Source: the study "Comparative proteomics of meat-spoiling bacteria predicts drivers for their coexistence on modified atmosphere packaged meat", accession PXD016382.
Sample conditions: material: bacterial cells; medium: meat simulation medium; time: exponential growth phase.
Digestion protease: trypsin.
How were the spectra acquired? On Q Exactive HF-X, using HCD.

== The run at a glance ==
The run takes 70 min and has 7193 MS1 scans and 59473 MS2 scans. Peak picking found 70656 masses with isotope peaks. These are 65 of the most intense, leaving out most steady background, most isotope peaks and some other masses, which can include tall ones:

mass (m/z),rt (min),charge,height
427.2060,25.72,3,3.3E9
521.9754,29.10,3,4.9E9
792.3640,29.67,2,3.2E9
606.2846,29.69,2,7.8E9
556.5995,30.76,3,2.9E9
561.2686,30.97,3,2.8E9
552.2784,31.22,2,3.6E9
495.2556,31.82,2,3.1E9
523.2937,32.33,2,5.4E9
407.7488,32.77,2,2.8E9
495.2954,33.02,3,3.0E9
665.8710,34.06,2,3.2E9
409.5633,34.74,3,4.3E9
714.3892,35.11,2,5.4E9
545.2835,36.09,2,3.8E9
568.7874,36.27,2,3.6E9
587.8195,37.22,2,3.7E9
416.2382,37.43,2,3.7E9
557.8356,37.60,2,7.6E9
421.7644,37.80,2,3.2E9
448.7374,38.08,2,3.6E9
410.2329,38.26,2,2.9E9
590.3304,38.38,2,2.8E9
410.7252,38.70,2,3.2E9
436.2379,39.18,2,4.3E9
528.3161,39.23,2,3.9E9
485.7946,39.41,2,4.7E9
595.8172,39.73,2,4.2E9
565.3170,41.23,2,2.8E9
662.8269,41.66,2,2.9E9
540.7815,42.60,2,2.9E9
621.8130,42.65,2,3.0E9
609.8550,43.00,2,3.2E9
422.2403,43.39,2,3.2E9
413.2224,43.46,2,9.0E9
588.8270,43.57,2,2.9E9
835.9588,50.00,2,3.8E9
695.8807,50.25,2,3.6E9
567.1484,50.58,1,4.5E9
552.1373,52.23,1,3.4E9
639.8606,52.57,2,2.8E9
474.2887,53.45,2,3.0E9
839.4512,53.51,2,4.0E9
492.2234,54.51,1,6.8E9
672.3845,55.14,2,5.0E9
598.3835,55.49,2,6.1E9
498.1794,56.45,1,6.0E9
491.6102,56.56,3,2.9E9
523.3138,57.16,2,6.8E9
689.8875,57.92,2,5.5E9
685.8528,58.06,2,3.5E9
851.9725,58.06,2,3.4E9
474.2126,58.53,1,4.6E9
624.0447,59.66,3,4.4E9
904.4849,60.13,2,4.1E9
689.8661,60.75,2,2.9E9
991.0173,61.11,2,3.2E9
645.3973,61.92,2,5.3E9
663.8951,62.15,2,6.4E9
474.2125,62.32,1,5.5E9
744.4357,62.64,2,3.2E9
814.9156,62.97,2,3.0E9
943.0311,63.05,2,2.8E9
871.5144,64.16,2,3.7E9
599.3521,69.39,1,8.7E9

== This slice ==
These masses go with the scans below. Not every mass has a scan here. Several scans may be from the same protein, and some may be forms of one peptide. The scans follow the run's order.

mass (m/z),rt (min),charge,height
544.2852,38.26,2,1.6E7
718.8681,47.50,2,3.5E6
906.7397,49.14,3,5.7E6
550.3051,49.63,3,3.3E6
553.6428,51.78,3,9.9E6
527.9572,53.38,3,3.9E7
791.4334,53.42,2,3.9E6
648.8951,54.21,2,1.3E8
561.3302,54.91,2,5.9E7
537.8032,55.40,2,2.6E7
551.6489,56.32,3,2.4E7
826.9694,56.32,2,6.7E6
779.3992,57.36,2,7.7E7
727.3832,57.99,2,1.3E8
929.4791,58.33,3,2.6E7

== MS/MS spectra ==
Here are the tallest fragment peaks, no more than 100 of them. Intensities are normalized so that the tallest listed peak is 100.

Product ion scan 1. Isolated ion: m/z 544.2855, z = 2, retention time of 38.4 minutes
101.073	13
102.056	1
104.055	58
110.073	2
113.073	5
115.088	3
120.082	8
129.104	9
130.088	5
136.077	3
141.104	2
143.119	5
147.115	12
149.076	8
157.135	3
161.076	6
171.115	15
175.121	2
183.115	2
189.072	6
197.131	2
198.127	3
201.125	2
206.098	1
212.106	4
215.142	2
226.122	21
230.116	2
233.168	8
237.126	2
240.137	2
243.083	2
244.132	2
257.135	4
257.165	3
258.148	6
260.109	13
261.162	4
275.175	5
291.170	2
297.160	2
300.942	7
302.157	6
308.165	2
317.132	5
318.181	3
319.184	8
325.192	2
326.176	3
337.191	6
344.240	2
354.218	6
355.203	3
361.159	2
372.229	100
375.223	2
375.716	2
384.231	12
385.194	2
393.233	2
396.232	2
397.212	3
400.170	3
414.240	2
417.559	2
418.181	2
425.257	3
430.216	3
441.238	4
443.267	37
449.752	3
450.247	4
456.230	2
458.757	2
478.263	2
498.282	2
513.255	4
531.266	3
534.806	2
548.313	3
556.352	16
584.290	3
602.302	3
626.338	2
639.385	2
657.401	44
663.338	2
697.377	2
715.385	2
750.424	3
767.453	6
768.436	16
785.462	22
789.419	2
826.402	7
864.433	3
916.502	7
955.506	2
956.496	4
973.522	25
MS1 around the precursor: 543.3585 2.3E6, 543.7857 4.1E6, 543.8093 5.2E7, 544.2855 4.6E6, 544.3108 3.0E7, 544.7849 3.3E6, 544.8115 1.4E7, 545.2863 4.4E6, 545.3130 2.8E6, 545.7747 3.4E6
Putative IDs:
- IFYDGTVGSK picked at isotope +1 (very high)
From: Amidohydrolase (CKN69_11910, A0A7Z8CWE7)
Peak annotations:
* 372.229 = y4-H2O
* 226.122 = internal-VGS-H2O
* 147.115 = y1
* 129.104 = y1-H2O
* 233.168 = a2
* 120.082 = immonium F
* 826.402 = y8
* 258.148 = internal-GTV
* 130.088 = y1-NH3
* 261.162 = b2
* 136.077 = immonium Y
* 548.313 = y6
* 663.338 = y7
* 291.170 = y3
* 396.232 = a3
* 244.132 = internal-VGS
* 240.137 = internal-GTV-H2O

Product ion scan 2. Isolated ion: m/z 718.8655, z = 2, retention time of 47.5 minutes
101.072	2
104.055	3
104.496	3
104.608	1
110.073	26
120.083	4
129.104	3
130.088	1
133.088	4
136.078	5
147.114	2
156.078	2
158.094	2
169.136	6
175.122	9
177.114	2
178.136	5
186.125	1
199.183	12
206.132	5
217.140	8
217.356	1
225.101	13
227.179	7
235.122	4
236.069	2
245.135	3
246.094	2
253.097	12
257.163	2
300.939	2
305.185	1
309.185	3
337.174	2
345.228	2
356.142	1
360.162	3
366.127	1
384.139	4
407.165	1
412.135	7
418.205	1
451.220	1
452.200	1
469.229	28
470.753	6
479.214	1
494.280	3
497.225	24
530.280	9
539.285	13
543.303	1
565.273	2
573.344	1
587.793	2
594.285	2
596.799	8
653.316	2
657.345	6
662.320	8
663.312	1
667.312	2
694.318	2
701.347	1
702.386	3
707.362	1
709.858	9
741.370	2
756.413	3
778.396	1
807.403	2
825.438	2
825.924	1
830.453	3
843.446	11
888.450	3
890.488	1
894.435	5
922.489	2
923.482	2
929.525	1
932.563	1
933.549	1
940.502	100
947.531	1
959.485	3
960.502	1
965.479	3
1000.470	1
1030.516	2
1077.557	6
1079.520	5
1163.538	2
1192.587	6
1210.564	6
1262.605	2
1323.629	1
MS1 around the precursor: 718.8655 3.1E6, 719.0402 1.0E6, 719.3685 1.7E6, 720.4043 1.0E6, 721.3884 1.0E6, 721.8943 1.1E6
Putative IDs:
- LIMNASIEMEGTK (high)
From: VOC family protein (CKN69_03360, A0A7Z8CZS4)
Peak annotations:
* 199.183 = a2
* 709.858 = parent-H2O^2+
* 662.320 = y12^2+
* 227.179 = b2
* 1210.564 = y11
* 1079.520 = y10
* 894.435 = y8
* 129.104 = y1-H2O
* 965.479 = y9
* 104.055 = immonium M
* 694.318 = y6
* 147.114 = y1
* 565.273 = y5
* 807.403 = y7
* 653.316 = y12-H2O^2+
* 543.303 = b5
* 305.185 = y3
* 130.088 = y1-NH3

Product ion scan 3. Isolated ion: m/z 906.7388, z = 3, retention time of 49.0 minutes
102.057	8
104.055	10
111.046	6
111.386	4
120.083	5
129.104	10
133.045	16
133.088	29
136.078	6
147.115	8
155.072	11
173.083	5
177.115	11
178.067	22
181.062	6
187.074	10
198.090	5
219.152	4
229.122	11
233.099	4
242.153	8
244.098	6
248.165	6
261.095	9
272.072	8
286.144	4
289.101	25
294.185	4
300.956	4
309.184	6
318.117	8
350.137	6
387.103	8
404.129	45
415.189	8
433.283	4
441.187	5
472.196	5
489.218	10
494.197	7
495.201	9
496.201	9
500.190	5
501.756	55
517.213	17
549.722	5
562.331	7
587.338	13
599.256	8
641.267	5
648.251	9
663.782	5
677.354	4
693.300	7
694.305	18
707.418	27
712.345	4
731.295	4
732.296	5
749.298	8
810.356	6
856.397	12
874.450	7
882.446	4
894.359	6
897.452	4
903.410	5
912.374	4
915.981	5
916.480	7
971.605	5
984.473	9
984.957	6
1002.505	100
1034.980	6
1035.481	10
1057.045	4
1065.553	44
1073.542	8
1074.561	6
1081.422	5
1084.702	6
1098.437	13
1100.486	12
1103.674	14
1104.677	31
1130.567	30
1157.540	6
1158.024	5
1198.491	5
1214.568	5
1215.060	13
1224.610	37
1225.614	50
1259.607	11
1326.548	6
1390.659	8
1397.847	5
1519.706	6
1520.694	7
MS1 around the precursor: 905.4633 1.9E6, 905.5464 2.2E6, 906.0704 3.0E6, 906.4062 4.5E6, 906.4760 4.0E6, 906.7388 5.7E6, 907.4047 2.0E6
Putative IDs:
- C[Carbamidomethyl]QDIMTYGEVEMEGAPPMDEASKK picked at isotope +2 (very high)
From: VOC family protein (CKN69_03360, A0A7Z8CZS4)
Peak annotations:
* 1002.505 = y9
* 501.756 = y9^2+
* 404.129 = b3
* 1130.567 = y11
* 289.101 = b2
* 517.213 = b4
* 133.045 = a1
* 1215.060 = y22^2+ iso1
* 1098.437 = b9
* 1100.486 = y20^2+
* 1259.607 = y12
* 129.104 = y1-H2O
* 104.055 = immonium M
* 489.218 = a4
* 1035.481 = y19^2+ iso1
* 648.251 = b5
* 147.115 = y1
* 1073.542 = y10
* 272.072 = b2-NH3
* 102.057 = immonium E
* 749.298 = b6
* 415.189 = internal-GEVE
* 318.117 = internal-MEG
* 1390.659 = y13
* 387.103 = b3-NH3
* 562.331 = y5
* 1034.980 = y19^2+
* 1326.548 = b11
* 136.078 = immonium Y
* 350.137 = internal-YGE
* 894.359 = b7-H2O
* 1519.706 = y14
* 500.190 = b4-NH3
* 441.187 = internal-PPMD
* 1214.568 = y22^2+
* 732.296 = b6-H2O iso1
* 641.267 = internal-PPMDEA
* 1081.422 = b9-NH3
* 912.374 = b7
* 731.295 = b6-H2O
* 286.144 = internal-GEV
* 433.283 = y4
* 677.354 = y6

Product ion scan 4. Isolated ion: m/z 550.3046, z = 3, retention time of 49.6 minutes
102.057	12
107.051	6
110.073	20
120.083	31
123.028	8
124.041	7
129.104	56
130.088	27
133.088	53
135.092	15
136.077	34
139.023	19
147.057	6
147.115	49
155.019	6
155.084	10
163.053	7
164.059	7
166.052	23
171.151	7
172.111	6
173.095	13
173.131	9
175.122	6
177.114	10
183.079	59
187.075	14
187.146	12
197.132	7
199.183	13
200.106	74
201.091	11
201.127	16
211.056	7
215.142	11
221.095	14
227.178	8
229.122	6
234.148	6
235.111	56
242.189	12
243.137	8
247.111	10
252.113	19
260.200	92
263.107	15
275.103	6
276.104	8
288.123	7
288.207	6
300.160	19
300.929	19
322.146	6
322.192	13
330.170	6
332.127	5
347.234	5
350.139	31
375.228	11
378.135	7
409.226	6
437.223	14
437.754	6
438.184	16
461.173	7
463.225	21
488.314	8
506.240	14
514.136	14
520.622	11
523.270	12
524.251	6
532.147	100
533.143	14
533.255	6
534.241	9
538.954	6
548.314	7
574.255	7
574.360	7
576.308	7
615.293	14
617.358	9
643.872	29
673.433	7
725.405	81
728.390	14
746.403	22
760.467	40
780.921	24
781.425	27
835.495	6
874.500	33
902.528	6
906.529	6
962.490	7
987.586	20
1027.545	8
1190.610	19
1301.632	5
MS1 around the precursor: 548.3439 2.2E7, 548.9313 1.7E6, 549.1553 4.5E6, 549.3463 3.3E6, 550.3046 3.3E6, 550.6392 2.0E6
Putative IDs:
- AQYGELIKEEIDLK (very high)
From: Amidohydrolase (CKN69_11910, A0A7Z8CWE7)
Peak annotations:
* 260.200 = y2
* 725.405 = y12^2+
* 200.106 = b2
* 183.079 = b2-NH3
* 129.104 = y1-H2O
* 147.115 = y1
* 136.077 = immonium Y
* 874.500 = y7
* 350.139 = internal-YGE
* 643.872 = y11^2+
* 781.425 = y13-NH3^2+ iso1
* 130.088 = y1-NH3
* 780.921 = y13-NH3^2+
* 746.403 = y6
* 463.225 = internal-YGEL
* 987.586 = y8
* 300.160 = internal-GEL
* 728.390 = y6-H2O
* 102.057 = immonium E
* 242.189 = y2-H2O
* 375.228 = y3
* 617.358 = y5
* 488.314 = y4
* 172.111 = a2
* 437.754 = y7^2+
* 332.127 = internal-YGE-H2O

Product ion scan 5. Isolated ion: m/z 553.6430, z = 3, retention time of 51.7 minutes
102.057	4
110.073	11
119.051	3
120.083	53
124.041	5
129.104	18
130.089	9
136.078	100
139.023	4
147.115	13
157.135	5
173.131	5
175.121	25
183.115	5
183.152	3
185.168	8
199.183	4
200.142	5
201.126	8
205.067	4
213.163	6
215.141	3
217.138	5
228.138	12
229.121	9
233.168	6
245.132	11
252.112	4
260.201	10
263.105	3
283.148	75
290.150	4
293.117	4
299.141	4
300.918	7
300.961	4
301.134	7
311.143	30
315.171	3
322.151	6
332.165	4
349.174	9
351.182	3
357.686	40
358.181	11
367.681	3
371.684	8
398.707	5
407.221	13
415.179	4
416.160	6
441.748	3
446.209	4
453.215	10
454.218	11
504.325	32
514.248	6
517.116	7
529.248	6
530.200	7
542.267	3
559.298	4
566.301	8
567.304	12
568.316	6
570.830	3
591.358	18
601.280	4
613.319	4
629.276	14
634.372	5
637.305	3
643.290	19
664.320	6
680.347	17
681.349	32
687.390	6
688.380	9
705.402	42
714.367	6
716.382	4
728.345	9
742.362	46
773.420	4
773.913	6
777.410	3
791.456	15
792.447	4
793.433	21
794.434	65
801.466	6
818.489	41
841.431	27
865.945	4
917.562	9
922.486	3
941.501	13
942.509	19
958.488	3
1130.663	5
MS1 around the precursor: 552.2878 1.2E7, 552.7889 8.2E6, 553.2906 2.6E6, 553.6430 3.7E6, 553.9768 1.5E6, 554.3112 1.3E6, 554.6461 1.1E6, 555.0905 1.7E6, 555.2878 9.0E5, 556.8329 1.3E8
Putative IDs:
- IDYHNVVINSPFIK (very high)
From: Amidohydrolase (CKN69_11910, A0A7Z8CWE7)
Peak annotations:
* 136.078 = immonium Y
* 120.083 = immonium F
* 742.362 = b6
* 705.402 = y6
* 818.489 = y7
* 504.325 = y4
* 841.431 = b7
* 643.290 = b5
* 129.104 = y1-H2O
* 591.358 = y5
* 147.115 = y1
* 228.138 = internal-IN
* 110.073 = immonium H
* 245.132 = internal-PF
* 260.201 = y2
* 688.380 = y6-NH3
* 917.562 = y8
* 130.089 = y1-NH3
* 229.121 = b2
* 185.168 = internal-VI-CO
* 201.126 = a2
* 371.684 = b6^2+
* 301.134 = internal-YH
* 514.248 = internal-YHNV
* 801.466 = y7-NH3
* 213.163 = internal-VI
* 714.367 = a6
* 322.151 = b5^2+
* 416.160 = internal-DYH
* 687.390 = y6-H2O
* 529.248 = b4
* 217.138 = internal-PF-CO
* 634.372 = y11^2+
* 200.142 = internal-IN-CO
* 1130.663 = y10
* 415.179 = internal-YHN
* 252.112 = internal-HN
* 773.420 = y13^2+
* 332.165 = internal-SPF
* 299.141 = internal-NSP
* 446.209 = internal-NSPF
* 315.171 = internal-INS
* 351.182 = internal-HNV
Further peaks fit a co-eluting peptide: YFLNLYDR [z=2] - y1 175.121, y2 290.150, b2 311.143, y3 453.215, y4 566.301, y5 680.347, y6 793.433

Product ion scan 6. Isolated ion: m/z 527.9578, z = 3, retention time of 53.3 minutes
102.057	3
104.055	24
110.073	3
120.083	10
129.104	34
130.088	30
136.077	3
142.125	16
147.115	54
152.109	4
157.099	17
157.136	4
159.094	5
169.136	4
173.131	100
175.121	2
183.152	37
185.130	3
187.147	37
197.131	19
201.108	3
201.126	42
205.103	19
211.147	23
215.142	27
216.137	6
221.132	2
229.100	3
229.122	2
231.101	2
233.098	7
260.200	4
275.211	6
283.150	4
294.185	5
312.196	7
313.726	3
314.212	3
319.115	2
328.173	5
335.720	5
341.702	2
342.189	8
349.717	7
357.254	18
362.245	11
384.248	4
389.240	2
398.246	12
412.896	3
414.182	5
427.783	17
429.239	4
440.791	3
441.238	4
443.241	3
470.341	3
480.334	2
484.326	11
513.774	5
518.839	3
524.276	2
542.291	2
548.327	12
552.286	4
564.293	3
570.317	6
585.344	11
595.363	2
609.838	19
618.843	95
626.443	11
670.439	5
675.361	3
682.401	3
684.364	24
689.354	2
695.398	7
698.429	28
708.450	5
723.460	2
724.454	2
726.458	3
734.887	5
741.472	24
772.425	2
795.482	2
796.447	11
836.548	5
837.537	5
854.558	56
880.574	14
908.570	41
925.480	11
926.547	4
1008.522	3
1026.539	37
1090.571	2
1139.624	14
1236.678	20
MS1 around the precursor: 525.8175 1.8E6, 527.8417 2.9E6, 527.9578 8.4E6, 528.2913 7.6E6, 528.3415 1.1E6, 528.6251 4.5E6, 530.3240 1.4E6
Putative IDs:
- ITMPLTETFWSKK (very high)
From: VOC family protein (CKN69_03360, A0A7Z8CZS4)
Peak annotations:
* 618.843 = y10^2+
* 147.115 = y1
* 1026.539 = y8
* 187.147 = a2
* 183.152 = internal-PL-CO
* 129.104 = y1-H2O
* 130.088 = y1-NH3
* 215.142 = b2
* 104.055 = immonium M
* 684.364 = y11^2+
* 211.147 = internal-PL
* 1236.678 = y10
* 197.131 = b2-H2O
* 205.103 = internal-TM-CO
* 609.838 = y10-H2O^2+
* 1139.624 = y9
* 548.327 = y4
* 796.447 = y6
* 362.245 = y3
* 120.083 = immonium F
* 342.189 = internal-MPL
* 312.196 = internal-PLT
* 695.398 = y5
* 233.098 = internal-TM
* 216.137 = internal-SK
* 570.317 = y9^2+
* 275.211 = y2
* 513.774 = y8^2+
* 734.887 = y12^2+
* 328.173 = b3-H2O
* 294.185 = internal-PLT-H2O
* 159.094 = immonium W
* 441.238 = internal-PLTE
* 1008.522 = y8-H2O
* 412.896 = y10^3+
* 675.361 = y11-H2O^2+
* 102.057 = immonium E
* 443.241 = b4
* 542.291 = internal-PLTET
* 231.101 = internal-TE

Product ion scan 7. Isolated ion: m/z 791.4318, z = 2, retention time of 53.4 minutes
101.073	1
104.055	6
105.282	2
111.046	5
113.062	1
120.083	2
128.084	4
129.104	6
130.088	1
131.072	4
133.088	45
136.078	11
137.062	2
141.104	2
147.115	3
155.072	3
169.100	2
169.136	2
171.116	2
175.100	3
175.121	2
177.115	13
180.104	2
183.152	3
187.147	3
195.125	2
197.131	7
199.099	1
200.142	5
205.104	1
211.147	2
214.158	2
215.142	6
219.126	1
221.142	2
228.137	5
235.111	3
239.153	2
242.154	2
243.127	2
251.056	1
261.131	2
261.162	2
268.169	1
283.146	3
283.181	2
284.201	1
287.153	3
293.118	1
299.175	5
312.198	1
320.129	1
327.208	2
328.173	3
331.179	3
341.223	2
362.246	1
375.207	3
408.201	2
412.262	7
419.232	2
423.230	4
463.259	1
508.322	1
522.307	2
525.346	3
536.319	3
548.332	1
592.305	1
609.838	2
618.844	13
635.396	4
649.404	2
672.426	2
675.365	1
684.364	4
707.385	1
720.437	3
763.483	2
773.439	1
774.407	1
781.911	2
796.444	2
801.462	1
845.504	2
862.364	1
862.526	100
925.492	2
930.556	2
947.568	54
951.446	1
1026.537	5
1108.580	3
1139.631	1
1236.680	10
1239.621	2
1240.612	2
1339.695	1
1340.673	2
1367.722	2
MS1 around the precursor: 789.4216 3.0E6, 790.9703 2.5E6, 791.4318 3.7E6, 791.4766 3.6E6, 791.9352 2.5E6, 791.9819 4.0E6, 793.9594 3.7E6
Same neutral mass as scan 6, in a different charge state and at about the same time. Shared peaks include scan 6's y3, y4, y6, y8, y9, y10, y10^2+ and y11^2+.
Putative IDs:
- ITMPLTETFWSKK (very high)
From: VOC family protein (CKN69_03360, A0A7Z8CZS4)
Peak annotations:
* 618.844 = y10^2+
* 1236.680 = y10
* 197.131 = b2-H2O
* 104.055 = immonium M
* 129.104 = y1-H2O
* 215.142 = b2
* 1026.537 = y8
* 684.364 = y11^2+
* 147.115 = y1
* 187.147 = a2
* 328.173 = b3-H2O
* 609.838 = y10-H2O^2+
* 120.083 = immonium F
* 796.444 = y6
* 1367.722 = y11
* 925.492 = y7
* 1139.631 = y9
* 130.088 = y1-NH3
* 675.365 = y11-H2O^2+
* 362.246 = y3
* 548.332 = y4

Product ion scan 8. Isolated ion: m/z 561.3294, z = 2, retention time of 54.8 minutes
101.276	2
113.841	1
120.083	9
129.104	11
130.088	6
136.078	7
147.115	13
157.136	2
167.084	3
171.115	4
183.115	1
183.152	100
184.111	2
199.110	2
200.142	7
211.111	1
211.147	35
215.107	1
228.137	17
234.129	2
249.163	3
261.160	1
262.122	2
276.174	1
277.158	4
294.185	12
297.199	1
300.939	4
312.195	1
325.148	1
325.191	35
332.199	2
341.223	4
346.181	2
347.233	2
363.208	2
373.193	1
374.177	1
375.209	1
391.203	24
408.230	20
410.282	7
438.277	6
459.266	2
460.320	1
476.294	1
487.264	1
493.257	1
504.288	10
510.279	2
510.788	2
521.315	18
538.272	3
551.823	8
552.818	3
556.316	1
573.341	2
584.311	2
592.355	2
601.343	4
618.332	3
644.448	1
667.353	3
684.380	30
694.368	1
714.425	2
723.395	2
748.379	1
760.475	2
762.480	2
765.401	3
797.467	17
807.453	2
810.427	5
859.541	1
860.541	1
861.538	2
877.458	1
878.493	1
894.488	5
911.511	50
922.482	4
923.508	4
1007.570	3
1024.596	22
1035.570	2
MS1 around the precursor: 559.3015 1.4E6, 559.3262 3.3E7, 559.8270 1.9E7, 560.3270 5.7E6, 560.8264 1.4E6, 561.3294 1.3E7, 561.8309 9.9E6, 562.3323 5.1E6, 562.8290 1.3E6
Putative IDs:
- PLNIYLNFK (very high)
From: VOC family protein (CKN69_03360, A0A7Z8CZS4)
Peak annotations:
* 183.152 = a2
* 911.511 = y7
* 211.147 = b2
* 325.191 = b3
* 684.380 = y5
* 391.203 = y3-NH3
* 1024.596 = y8
* 408.230 = y3
* 521.315 = y4
* 228.137 = internal-LN
* 797.467 = y6
* 147.115 = y1
* 294.185 = y2
* 129.104 = y1-H2O
* 504.288 = y4-NH3
* 120.083 = immonium F
* 200.142 = internal-LN-CO
* 410.282 = a4
* 136.078 = immonium Y
* 130.088 = y1-NH3
* 438.277 = b4
* 894.488 = y7-NH3
* 277.158 = y2-NH3
* 601.343 = b5
* 341.223 = internal-LNI
* 552.818 = parent-NH3^2+
* 1007.570 = y8-NH3
* 538.272 = internal-YLNF
* 667.353 = y5-NH3
* 234.129 = internal-NF-CO
* 714.425 = b6
* 262.122 = internal-NF
* 584.311 = b5-NH3
* 261.160 = y4^2+
* 276.174 = y2-H2O
* 375.209 = internal-LNF
* 297.199 = a3
Further peaks fit a co-eluting peptide: TPLSMFLANK [z=2] - b2 199.110, b3 312.195, y3 332.199, y5 592.355, y6 723.395, y7 810.427, y8 923.508

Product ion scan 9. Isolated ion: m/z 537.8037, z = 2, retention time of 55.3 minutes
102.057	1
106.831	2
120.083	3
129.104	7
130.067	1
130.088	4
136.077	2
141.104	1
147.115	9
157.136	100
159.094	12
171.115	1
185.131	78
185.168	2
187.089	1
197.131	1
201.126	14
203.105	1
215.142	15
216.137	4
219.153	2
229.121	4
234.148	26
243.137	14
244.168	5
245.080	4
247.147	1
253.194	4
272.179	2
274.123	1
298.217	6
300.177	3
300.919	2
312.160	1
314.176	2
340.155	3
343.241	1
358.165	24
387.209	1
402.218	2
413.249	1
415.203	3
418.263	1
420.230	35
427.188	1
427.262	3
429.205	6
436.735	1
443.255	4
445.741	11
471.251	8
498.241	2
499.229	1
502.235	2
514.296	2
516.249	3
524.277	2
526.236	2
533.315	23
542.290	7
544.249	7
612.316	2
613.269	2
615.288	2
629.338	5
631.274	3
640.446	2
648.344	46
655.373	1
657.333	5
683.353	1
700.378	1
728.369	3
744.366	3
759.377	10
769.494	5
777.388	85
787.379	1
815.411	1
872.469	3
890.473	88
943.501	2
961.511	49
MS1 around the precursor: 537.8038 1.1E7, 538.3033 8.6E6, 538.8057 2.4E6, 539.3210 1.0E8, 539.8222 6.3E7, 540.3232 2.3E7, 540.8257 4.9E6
Putative IDs:
- IAIEDLWSK (low)
- LAIEDLWSK (low)
Mass alone cannot separate the I and L versions.
From: Amidohydrolase (CKN69_11910, A0A7Z8CWE7)
Peak annotations, assuming the first:
* 157.136 = a2
* 890.473 = y7
* 777.388 = y6
* 185.131 = b2
* 961.511 = y8
* 648.344 = y5
* 420.230 = y3
* 234.148 = y2
* 358.165 = internal-IED
* 533.315 = y4
* 215.142 = internal-IE-CO
* 201.126 = internal-DL-CO
* 243.137 = internal-IE
* 159.094 = immonium W
* 445.741 = y7^2+
* 759.377 = y6-H2O
* 147.115 = y1
* 471.251 = internal-IEDL
* 129.104 = y1-H2O
* 544.249 = internal-EDLW
* 542.290 = b5
* 429.205 = internal-AIED
* 298.217 = b3
* 229.121 = internal-DL
* 216.137 = y2-H2O
* 130.088 = y1-NH3
* 245.080 = internal-ED
* 300.177 = internal-LW
* 415.203 = internal-DLW
* 872.469 = y7-H2O
* 340.155 = internal-IED-H2O
* 427.262 = b4
* 943.501 = y8-H2O
* 402.218 = y3-H2O
* 314.176 = internal-AIE
* 514.296 = a5
* 272.179 = internal-LW-CO
* 502.235 = internal-DLWS
* 524.277 = b5-H2O
* 387.209 = internal-LWS
* 102.057 = immonium E
* 436.735 = y7-H2O^2+
* 274.123 = internal-WS
* 655.373 = b6

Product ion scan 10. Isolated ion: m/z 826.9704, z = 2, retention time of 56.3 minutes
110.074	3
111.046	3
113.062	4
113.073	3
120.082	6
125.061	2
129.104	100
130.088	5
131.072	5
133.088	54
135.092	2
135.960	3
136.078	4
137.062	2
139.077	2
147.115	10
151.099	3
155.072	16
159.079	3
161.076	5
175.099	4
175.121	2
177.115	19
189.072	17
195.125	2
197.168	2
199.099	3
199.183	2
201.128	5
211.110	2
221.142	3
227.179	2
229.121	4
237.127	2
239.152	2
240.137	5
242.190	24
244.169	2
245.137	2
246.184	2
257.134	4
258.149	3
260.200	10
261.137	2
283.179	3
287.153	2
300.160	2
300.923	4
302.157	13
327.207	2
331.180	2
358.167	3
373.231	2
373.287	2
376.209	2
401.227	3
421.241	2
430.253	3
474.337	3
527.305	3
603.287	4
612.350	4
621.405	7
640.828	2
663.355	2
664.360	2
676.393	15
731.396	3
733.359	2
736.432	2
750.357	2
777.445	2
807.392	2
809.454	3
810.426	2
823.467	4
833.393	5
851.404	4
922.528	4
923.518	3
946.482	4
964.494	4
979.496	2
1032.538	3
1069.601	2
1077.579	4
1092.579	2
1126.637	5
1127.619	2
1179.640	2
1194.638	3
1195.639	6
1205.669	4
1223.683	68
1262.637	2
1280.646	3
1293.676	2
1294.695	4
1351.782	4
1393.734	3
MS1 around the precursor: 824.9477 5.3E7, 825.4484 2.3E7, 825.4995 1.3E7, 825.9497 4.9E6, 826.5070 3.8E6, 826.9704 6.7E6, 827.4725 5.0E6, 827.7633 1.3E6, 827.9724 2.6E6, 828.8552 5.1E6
Putative IDs:
- GMIKPGFVSDFTILK (very high)
From: Amidohydrolase (CKN69_11910, A0A7Z8CWE7)
Peak annotations:
* 129.104 = y1-H2O
* 1223.683 = y11
* 242.190 = y2-H2O
* 189.072 = b2
* 676.393 = y12^2+
* 302.157 = b3
* 260.200 = y2
* 147.115 = y1
* 621.405 = y5
* 120.082 = immonium F
* 161.076 = a2
* 130.088 = y1-NH3
* 1126.637 = y10
* 1351.782 = y12
* 922.528 = y8
* 612.350 = y11^2+
* 1205.669 = y11-H2O
* 603.287 = internal-PGFVSD
* 823.467 = y7
* 1393.734 = b13
* 430.253 = b4
* 283.179 = internal-KPG
* 474.337 = y4
* 731.396 = b7
* 1280.646 = b12
* 401.227 = internal-PGFV
* 527.305 = b5
* 1032.538 = b10
* 373.287 = y3
* 373.231 = internal-MIK
* 1262.637 = b12-H2O
* 1069.601 = y9
* 640.828 = b12^2+
* 736.432 = y6

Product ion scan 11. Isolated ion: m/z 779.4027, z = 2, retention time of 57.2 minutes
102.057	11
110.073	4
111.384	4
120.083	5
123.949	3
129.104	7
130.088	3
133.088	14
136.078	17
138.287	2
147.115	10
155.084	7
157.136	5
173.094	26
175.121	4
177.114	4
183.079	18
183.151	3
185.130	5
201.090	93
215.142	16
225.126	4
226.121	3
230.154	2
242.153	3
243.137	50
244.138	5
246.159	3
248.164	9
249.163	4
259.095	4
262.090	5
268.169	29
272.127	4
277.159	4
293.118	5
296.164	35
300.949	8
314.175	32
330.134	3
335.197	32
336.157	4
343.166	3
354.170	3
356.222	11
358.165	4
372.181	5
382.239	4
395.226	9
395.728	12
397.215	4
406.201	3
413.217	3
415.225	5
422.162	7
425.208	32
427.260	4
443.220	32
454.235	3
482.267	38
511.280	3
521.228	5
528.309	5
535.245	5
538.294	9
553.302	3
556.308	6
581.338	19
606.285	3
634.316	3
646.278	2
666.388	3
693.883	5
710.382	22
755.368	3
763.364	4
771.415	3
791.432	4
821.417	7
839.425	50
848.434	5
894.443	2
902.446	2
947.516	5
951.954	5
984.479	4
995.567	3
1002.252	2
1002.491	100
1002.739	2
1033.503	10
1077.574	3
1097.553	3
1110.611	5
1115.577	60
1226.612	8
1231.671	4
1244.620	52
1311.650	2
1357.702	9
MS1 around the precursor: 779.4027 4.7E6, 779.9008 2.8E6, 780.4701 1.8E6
Putative IDs:
- EAIELYEEVFSTK (very high)
From: VOC family protein (CKN69_03360, A0A7Z8CZS4)
Peak annotations:
* 1002.491 = y8
* 201.090 = b2
* 1115.577 = y9
* 1244.620 = y10
* 839.425 = y7
* 243.137 = internal-IE
* 482.267 = y4
* 296.164 = b3-H2O
* 443.220 = b4
* 335.197 = y3
* 425.208 = b4-H2O
* 314.175 = b3
* 173.094 = a2
* 710.382 = y6
* 581.338 = y5
* 183.079 = b2-H2O
* 136.078 = immonium Y
* 215.142 = internal-IE-CO
* 102.057 = a1
* 356.222 = internal-IEL
* 147.115 = y1
* 248.164 = y2
* 538.294 = b5-H2O
* 1357.702 = y11
* 1226.612 = y10-H2O
* 129.104 = y1-H2O
* 821.417 = y7-H2O
* 422.162 = internal-YEE
* 556.308 = b5
* 120.083 = immonium F
* 293.118 = internal-YE
* 157.136 = internal-AI-CO
* 521.228 = internal-YEEV
* 535.245 = internal-ELYE
* 415.225 = a4
* 185.130 = internal-AI
* 528.309 = a5
* 336.157 = internal-FST
* 984.479 = y8-H2O
* 358.165 = internal-EEV
* 249.163 = internal-LY-CO
* 225.126 = internal-IE-H2O
* 277.159 = internal-LY
* 427.260 = internal-AIEL
* 259.095 = internal-EE
* 130.088 = y1-NH3
* 406.201 = internal-ELY
* 230.154 = y2-H2O

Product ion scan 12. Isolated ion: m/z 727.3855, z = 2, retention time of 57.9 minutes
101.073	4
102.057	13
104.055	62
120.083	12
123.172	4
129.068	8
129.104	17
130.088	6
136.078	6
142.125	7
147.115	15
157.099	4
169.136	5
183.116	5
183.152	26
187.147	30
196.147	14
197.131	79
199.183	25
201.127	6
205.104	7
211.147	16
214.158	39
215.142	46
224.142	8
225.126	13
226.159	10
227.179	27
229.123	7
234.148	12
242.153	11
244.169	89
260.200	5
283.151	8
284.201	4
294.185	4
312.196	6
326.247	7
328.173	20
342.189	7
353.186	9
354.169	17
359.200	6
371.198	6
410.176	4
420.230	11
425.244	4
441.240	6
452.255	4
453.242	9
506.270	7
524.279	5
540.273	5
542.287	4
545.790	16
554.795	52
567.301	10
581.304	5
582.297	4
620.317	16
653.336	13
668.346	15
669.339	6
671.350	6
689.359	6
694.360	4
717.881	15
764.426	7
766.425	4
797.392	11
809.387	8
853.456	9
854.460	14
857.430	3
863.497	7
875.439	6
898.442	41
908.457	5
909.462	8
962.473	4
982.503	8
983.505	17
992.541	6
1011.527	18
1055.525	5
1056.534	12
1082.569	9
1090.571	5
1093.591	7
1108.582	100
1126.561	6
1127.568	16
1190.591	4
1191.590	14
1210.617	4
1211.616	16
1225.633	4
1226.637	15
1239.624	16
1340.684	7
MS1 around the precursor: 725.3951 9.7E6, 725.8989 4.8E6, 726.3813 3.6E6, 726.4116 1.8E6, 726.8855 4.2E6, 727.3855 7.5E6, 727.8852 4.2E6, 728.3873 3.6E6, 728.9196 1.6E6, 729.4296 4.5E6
Compared with scan 7, this peptide measures about 128.09 Da lighter. The peaks in common include that scan's b2 and y1. Moved by the same mass: that scan's y3 to 234.148 (y2 here), y4 to 420.230 (y3 here), y6 to 668.346 (y5 here), y7 to 797.392 (y6 here), y8 to 898.442 (y7 here).
Putative IDs:
- ITMPLTETFWSK (very high)
From: VOC family protein (CKN69_03360, A0A7Z8CZS4)
Peak annotations:
* 1108.582 = y9
* 197.131 = b2-H2O
* 104.055 = immonium M
* 554.795 = y9^2+
* 215.142 = b2
* 898.442 = y7
* 187.147 = a2
* 183.152 = internal-PL-CO
* 328.173 = b3-H2O
* 1011.527 = y8
* 129.104 = y1-H2O
* 545.790 = y9-H2O^2+
* 1239.624 = y10
* 211.147 = internal-PL
* 620.317 = y10^2+
* 147.115 = y1
* 668.346 = y5
* 102.057 = immonium E
* 234.148 = y2
* 120.083 = immonium F
* 420.230 = y3
* 797.392 = y6
* 567.301 = y4
* 1340.684 = y11
* 342.189 = internal-MPL
* 506.270 = y8^2+
* 689.359 = internal-PLTETF
* 441.240 = internal-PLTE
* 130.088 = y1-NH3
* 312.196 = internal-PLT
* 1090.571 = y9-H2O
* 294.185 = internal-PLT-H2O
* 542.287 = internal-PLTET

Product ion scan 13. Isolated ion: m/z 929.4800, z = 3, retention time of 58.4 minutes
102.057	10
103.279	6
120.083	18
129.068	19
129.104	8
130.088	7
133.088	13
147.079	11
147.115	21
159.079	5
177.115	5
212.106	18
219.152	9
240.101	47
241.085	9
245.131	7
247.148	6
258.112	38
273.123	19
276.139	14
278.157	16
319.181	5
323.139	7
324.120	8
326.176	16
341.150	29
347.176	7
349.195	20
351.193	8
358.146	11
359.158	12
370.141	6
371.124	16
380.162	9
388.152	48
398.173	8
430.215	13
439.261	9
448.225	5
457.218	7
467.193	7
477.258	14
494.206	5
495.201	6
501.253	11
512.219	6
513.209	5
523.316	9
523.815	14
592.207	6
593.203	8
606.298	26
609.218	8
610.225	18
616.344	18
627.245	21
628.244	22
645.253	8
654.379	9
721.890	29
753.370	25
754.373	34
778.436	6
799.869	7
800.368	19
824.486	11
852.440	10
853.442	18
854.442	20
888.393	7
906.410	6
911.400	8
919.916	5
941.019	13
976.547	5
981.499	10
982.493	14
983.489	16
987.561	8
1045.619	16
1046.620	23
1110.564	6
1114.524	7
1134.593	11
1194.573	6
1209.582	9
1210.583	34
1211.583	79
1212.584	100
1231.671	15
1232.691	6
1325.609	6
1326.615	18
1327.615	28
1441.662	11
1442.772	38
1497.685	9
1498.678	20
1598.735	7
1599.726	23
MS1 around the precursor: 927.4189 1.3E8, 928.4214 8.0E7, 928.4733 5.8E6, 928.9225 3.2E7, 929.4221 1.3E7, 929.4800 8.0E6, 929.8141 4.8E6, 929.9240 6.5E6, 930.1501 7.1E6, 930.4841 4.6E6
Putative IDs:
- AGFATAGGSDAPVEIPNPFYGIHAAVTR (high)
From: Amidohydrolase (CKN69_11910, A0A7Z8CWE7)
Peak annotations:
* 1442.772 = y13
* 721.890 = y13^2+
* 129.068 = b2
* 120.083 = immonium F
* 616.344 = y11^2+
* 1231.671 = y11
* 276.139 = b3
* 430.215 = b5-H2O
* 941.019 = y17^2+
* 1134.593 = y22^2+
* 501.253 = b6-H2O
* 824.486 = y8
* 102.057 = immonium E
* 654.379 = y6
* 987.561 = y9
* 347.176 = b4
* 888.393 = b11-H2O
* 778.436 = y14^2+
* 906.410 = b11
* 319.181 = y6-NH3^2+
* 976.547 = y18^2+
* 448.225 = b5

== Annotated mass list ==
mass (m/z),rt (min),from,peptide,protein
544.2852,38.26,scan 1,IFYDGTVGSK picked at isotope +1,Amidohydrolase (A0A7Z8CWE7)
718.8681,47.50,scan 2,LIMNASIEMEGTK,VOC family protein (A0A7Z8CZS4)
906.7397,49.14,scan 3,C[Carbamidomethyl]QDIMTYGEVEMEGAPPMDEASKK picked at isotope +2,VOC family protein (A0A7Z8CZS4)
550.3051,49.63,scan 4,AQYGELIKEEIDLK,Amidohydrolase (A0A7Z8CWE7)
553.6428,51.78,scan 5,IDYHNVVINSPFIK,Amidohydrolase (A0A7Z8CWE7)
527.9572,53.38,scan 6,ITMPLTETFWSKK,VOC family protein (A0A7Z8CZS4)
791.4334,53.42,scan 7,ITMPLTETFWSKK,VOC family protein (A0A7Z8CZS4)
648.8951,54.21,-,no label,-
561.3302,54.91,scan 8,PLNIYLNFK,VOC family protein (A0A7Z8CZS4)
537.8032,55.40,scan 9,IAIEDLWSK (I or L uncertain),Amidohydrolase (A0A7Z8CWE7)
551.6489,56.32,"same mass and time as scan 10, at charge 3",GMIKPGFVSDFTILK,Amidohydrolase (A0A7Z8CWE7)
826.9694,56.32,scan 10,GMIKPGFVSDFTILK,Amidohydrolase (A0A7Z8CWE7)
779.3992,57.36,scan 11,EAIELYEEVFSTK,VOC family protein (A0A7Z8CZS4)
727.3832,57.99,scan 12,ITMPLTETFWSK,VOC family protein (A0A7Z8CZS4)
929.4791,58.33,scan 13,AGFATAGGSDAPVEIPNPFYGIHAAVTR,Amidohydrolase (A0A7Z8CWE7)

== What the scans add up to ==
- Scans 1, 4, 5, 9, 10 and 13: 6 peptides of Amidohydrolase (CKN69_11910, A0A7Z8CWE7). These scans cover residues 40-53, 142-155, 209-217, 288-297, 422-449 and 490-504 of its 534 residues.
- Scans 2, 3, 6, 7, 8, 11 and 12: 6 peptides of VOC family protein (CKN69_03360, A0A7Z8CZS4). These scans cover residues 2-10, 15-64 and 107-119 of its 136 residues.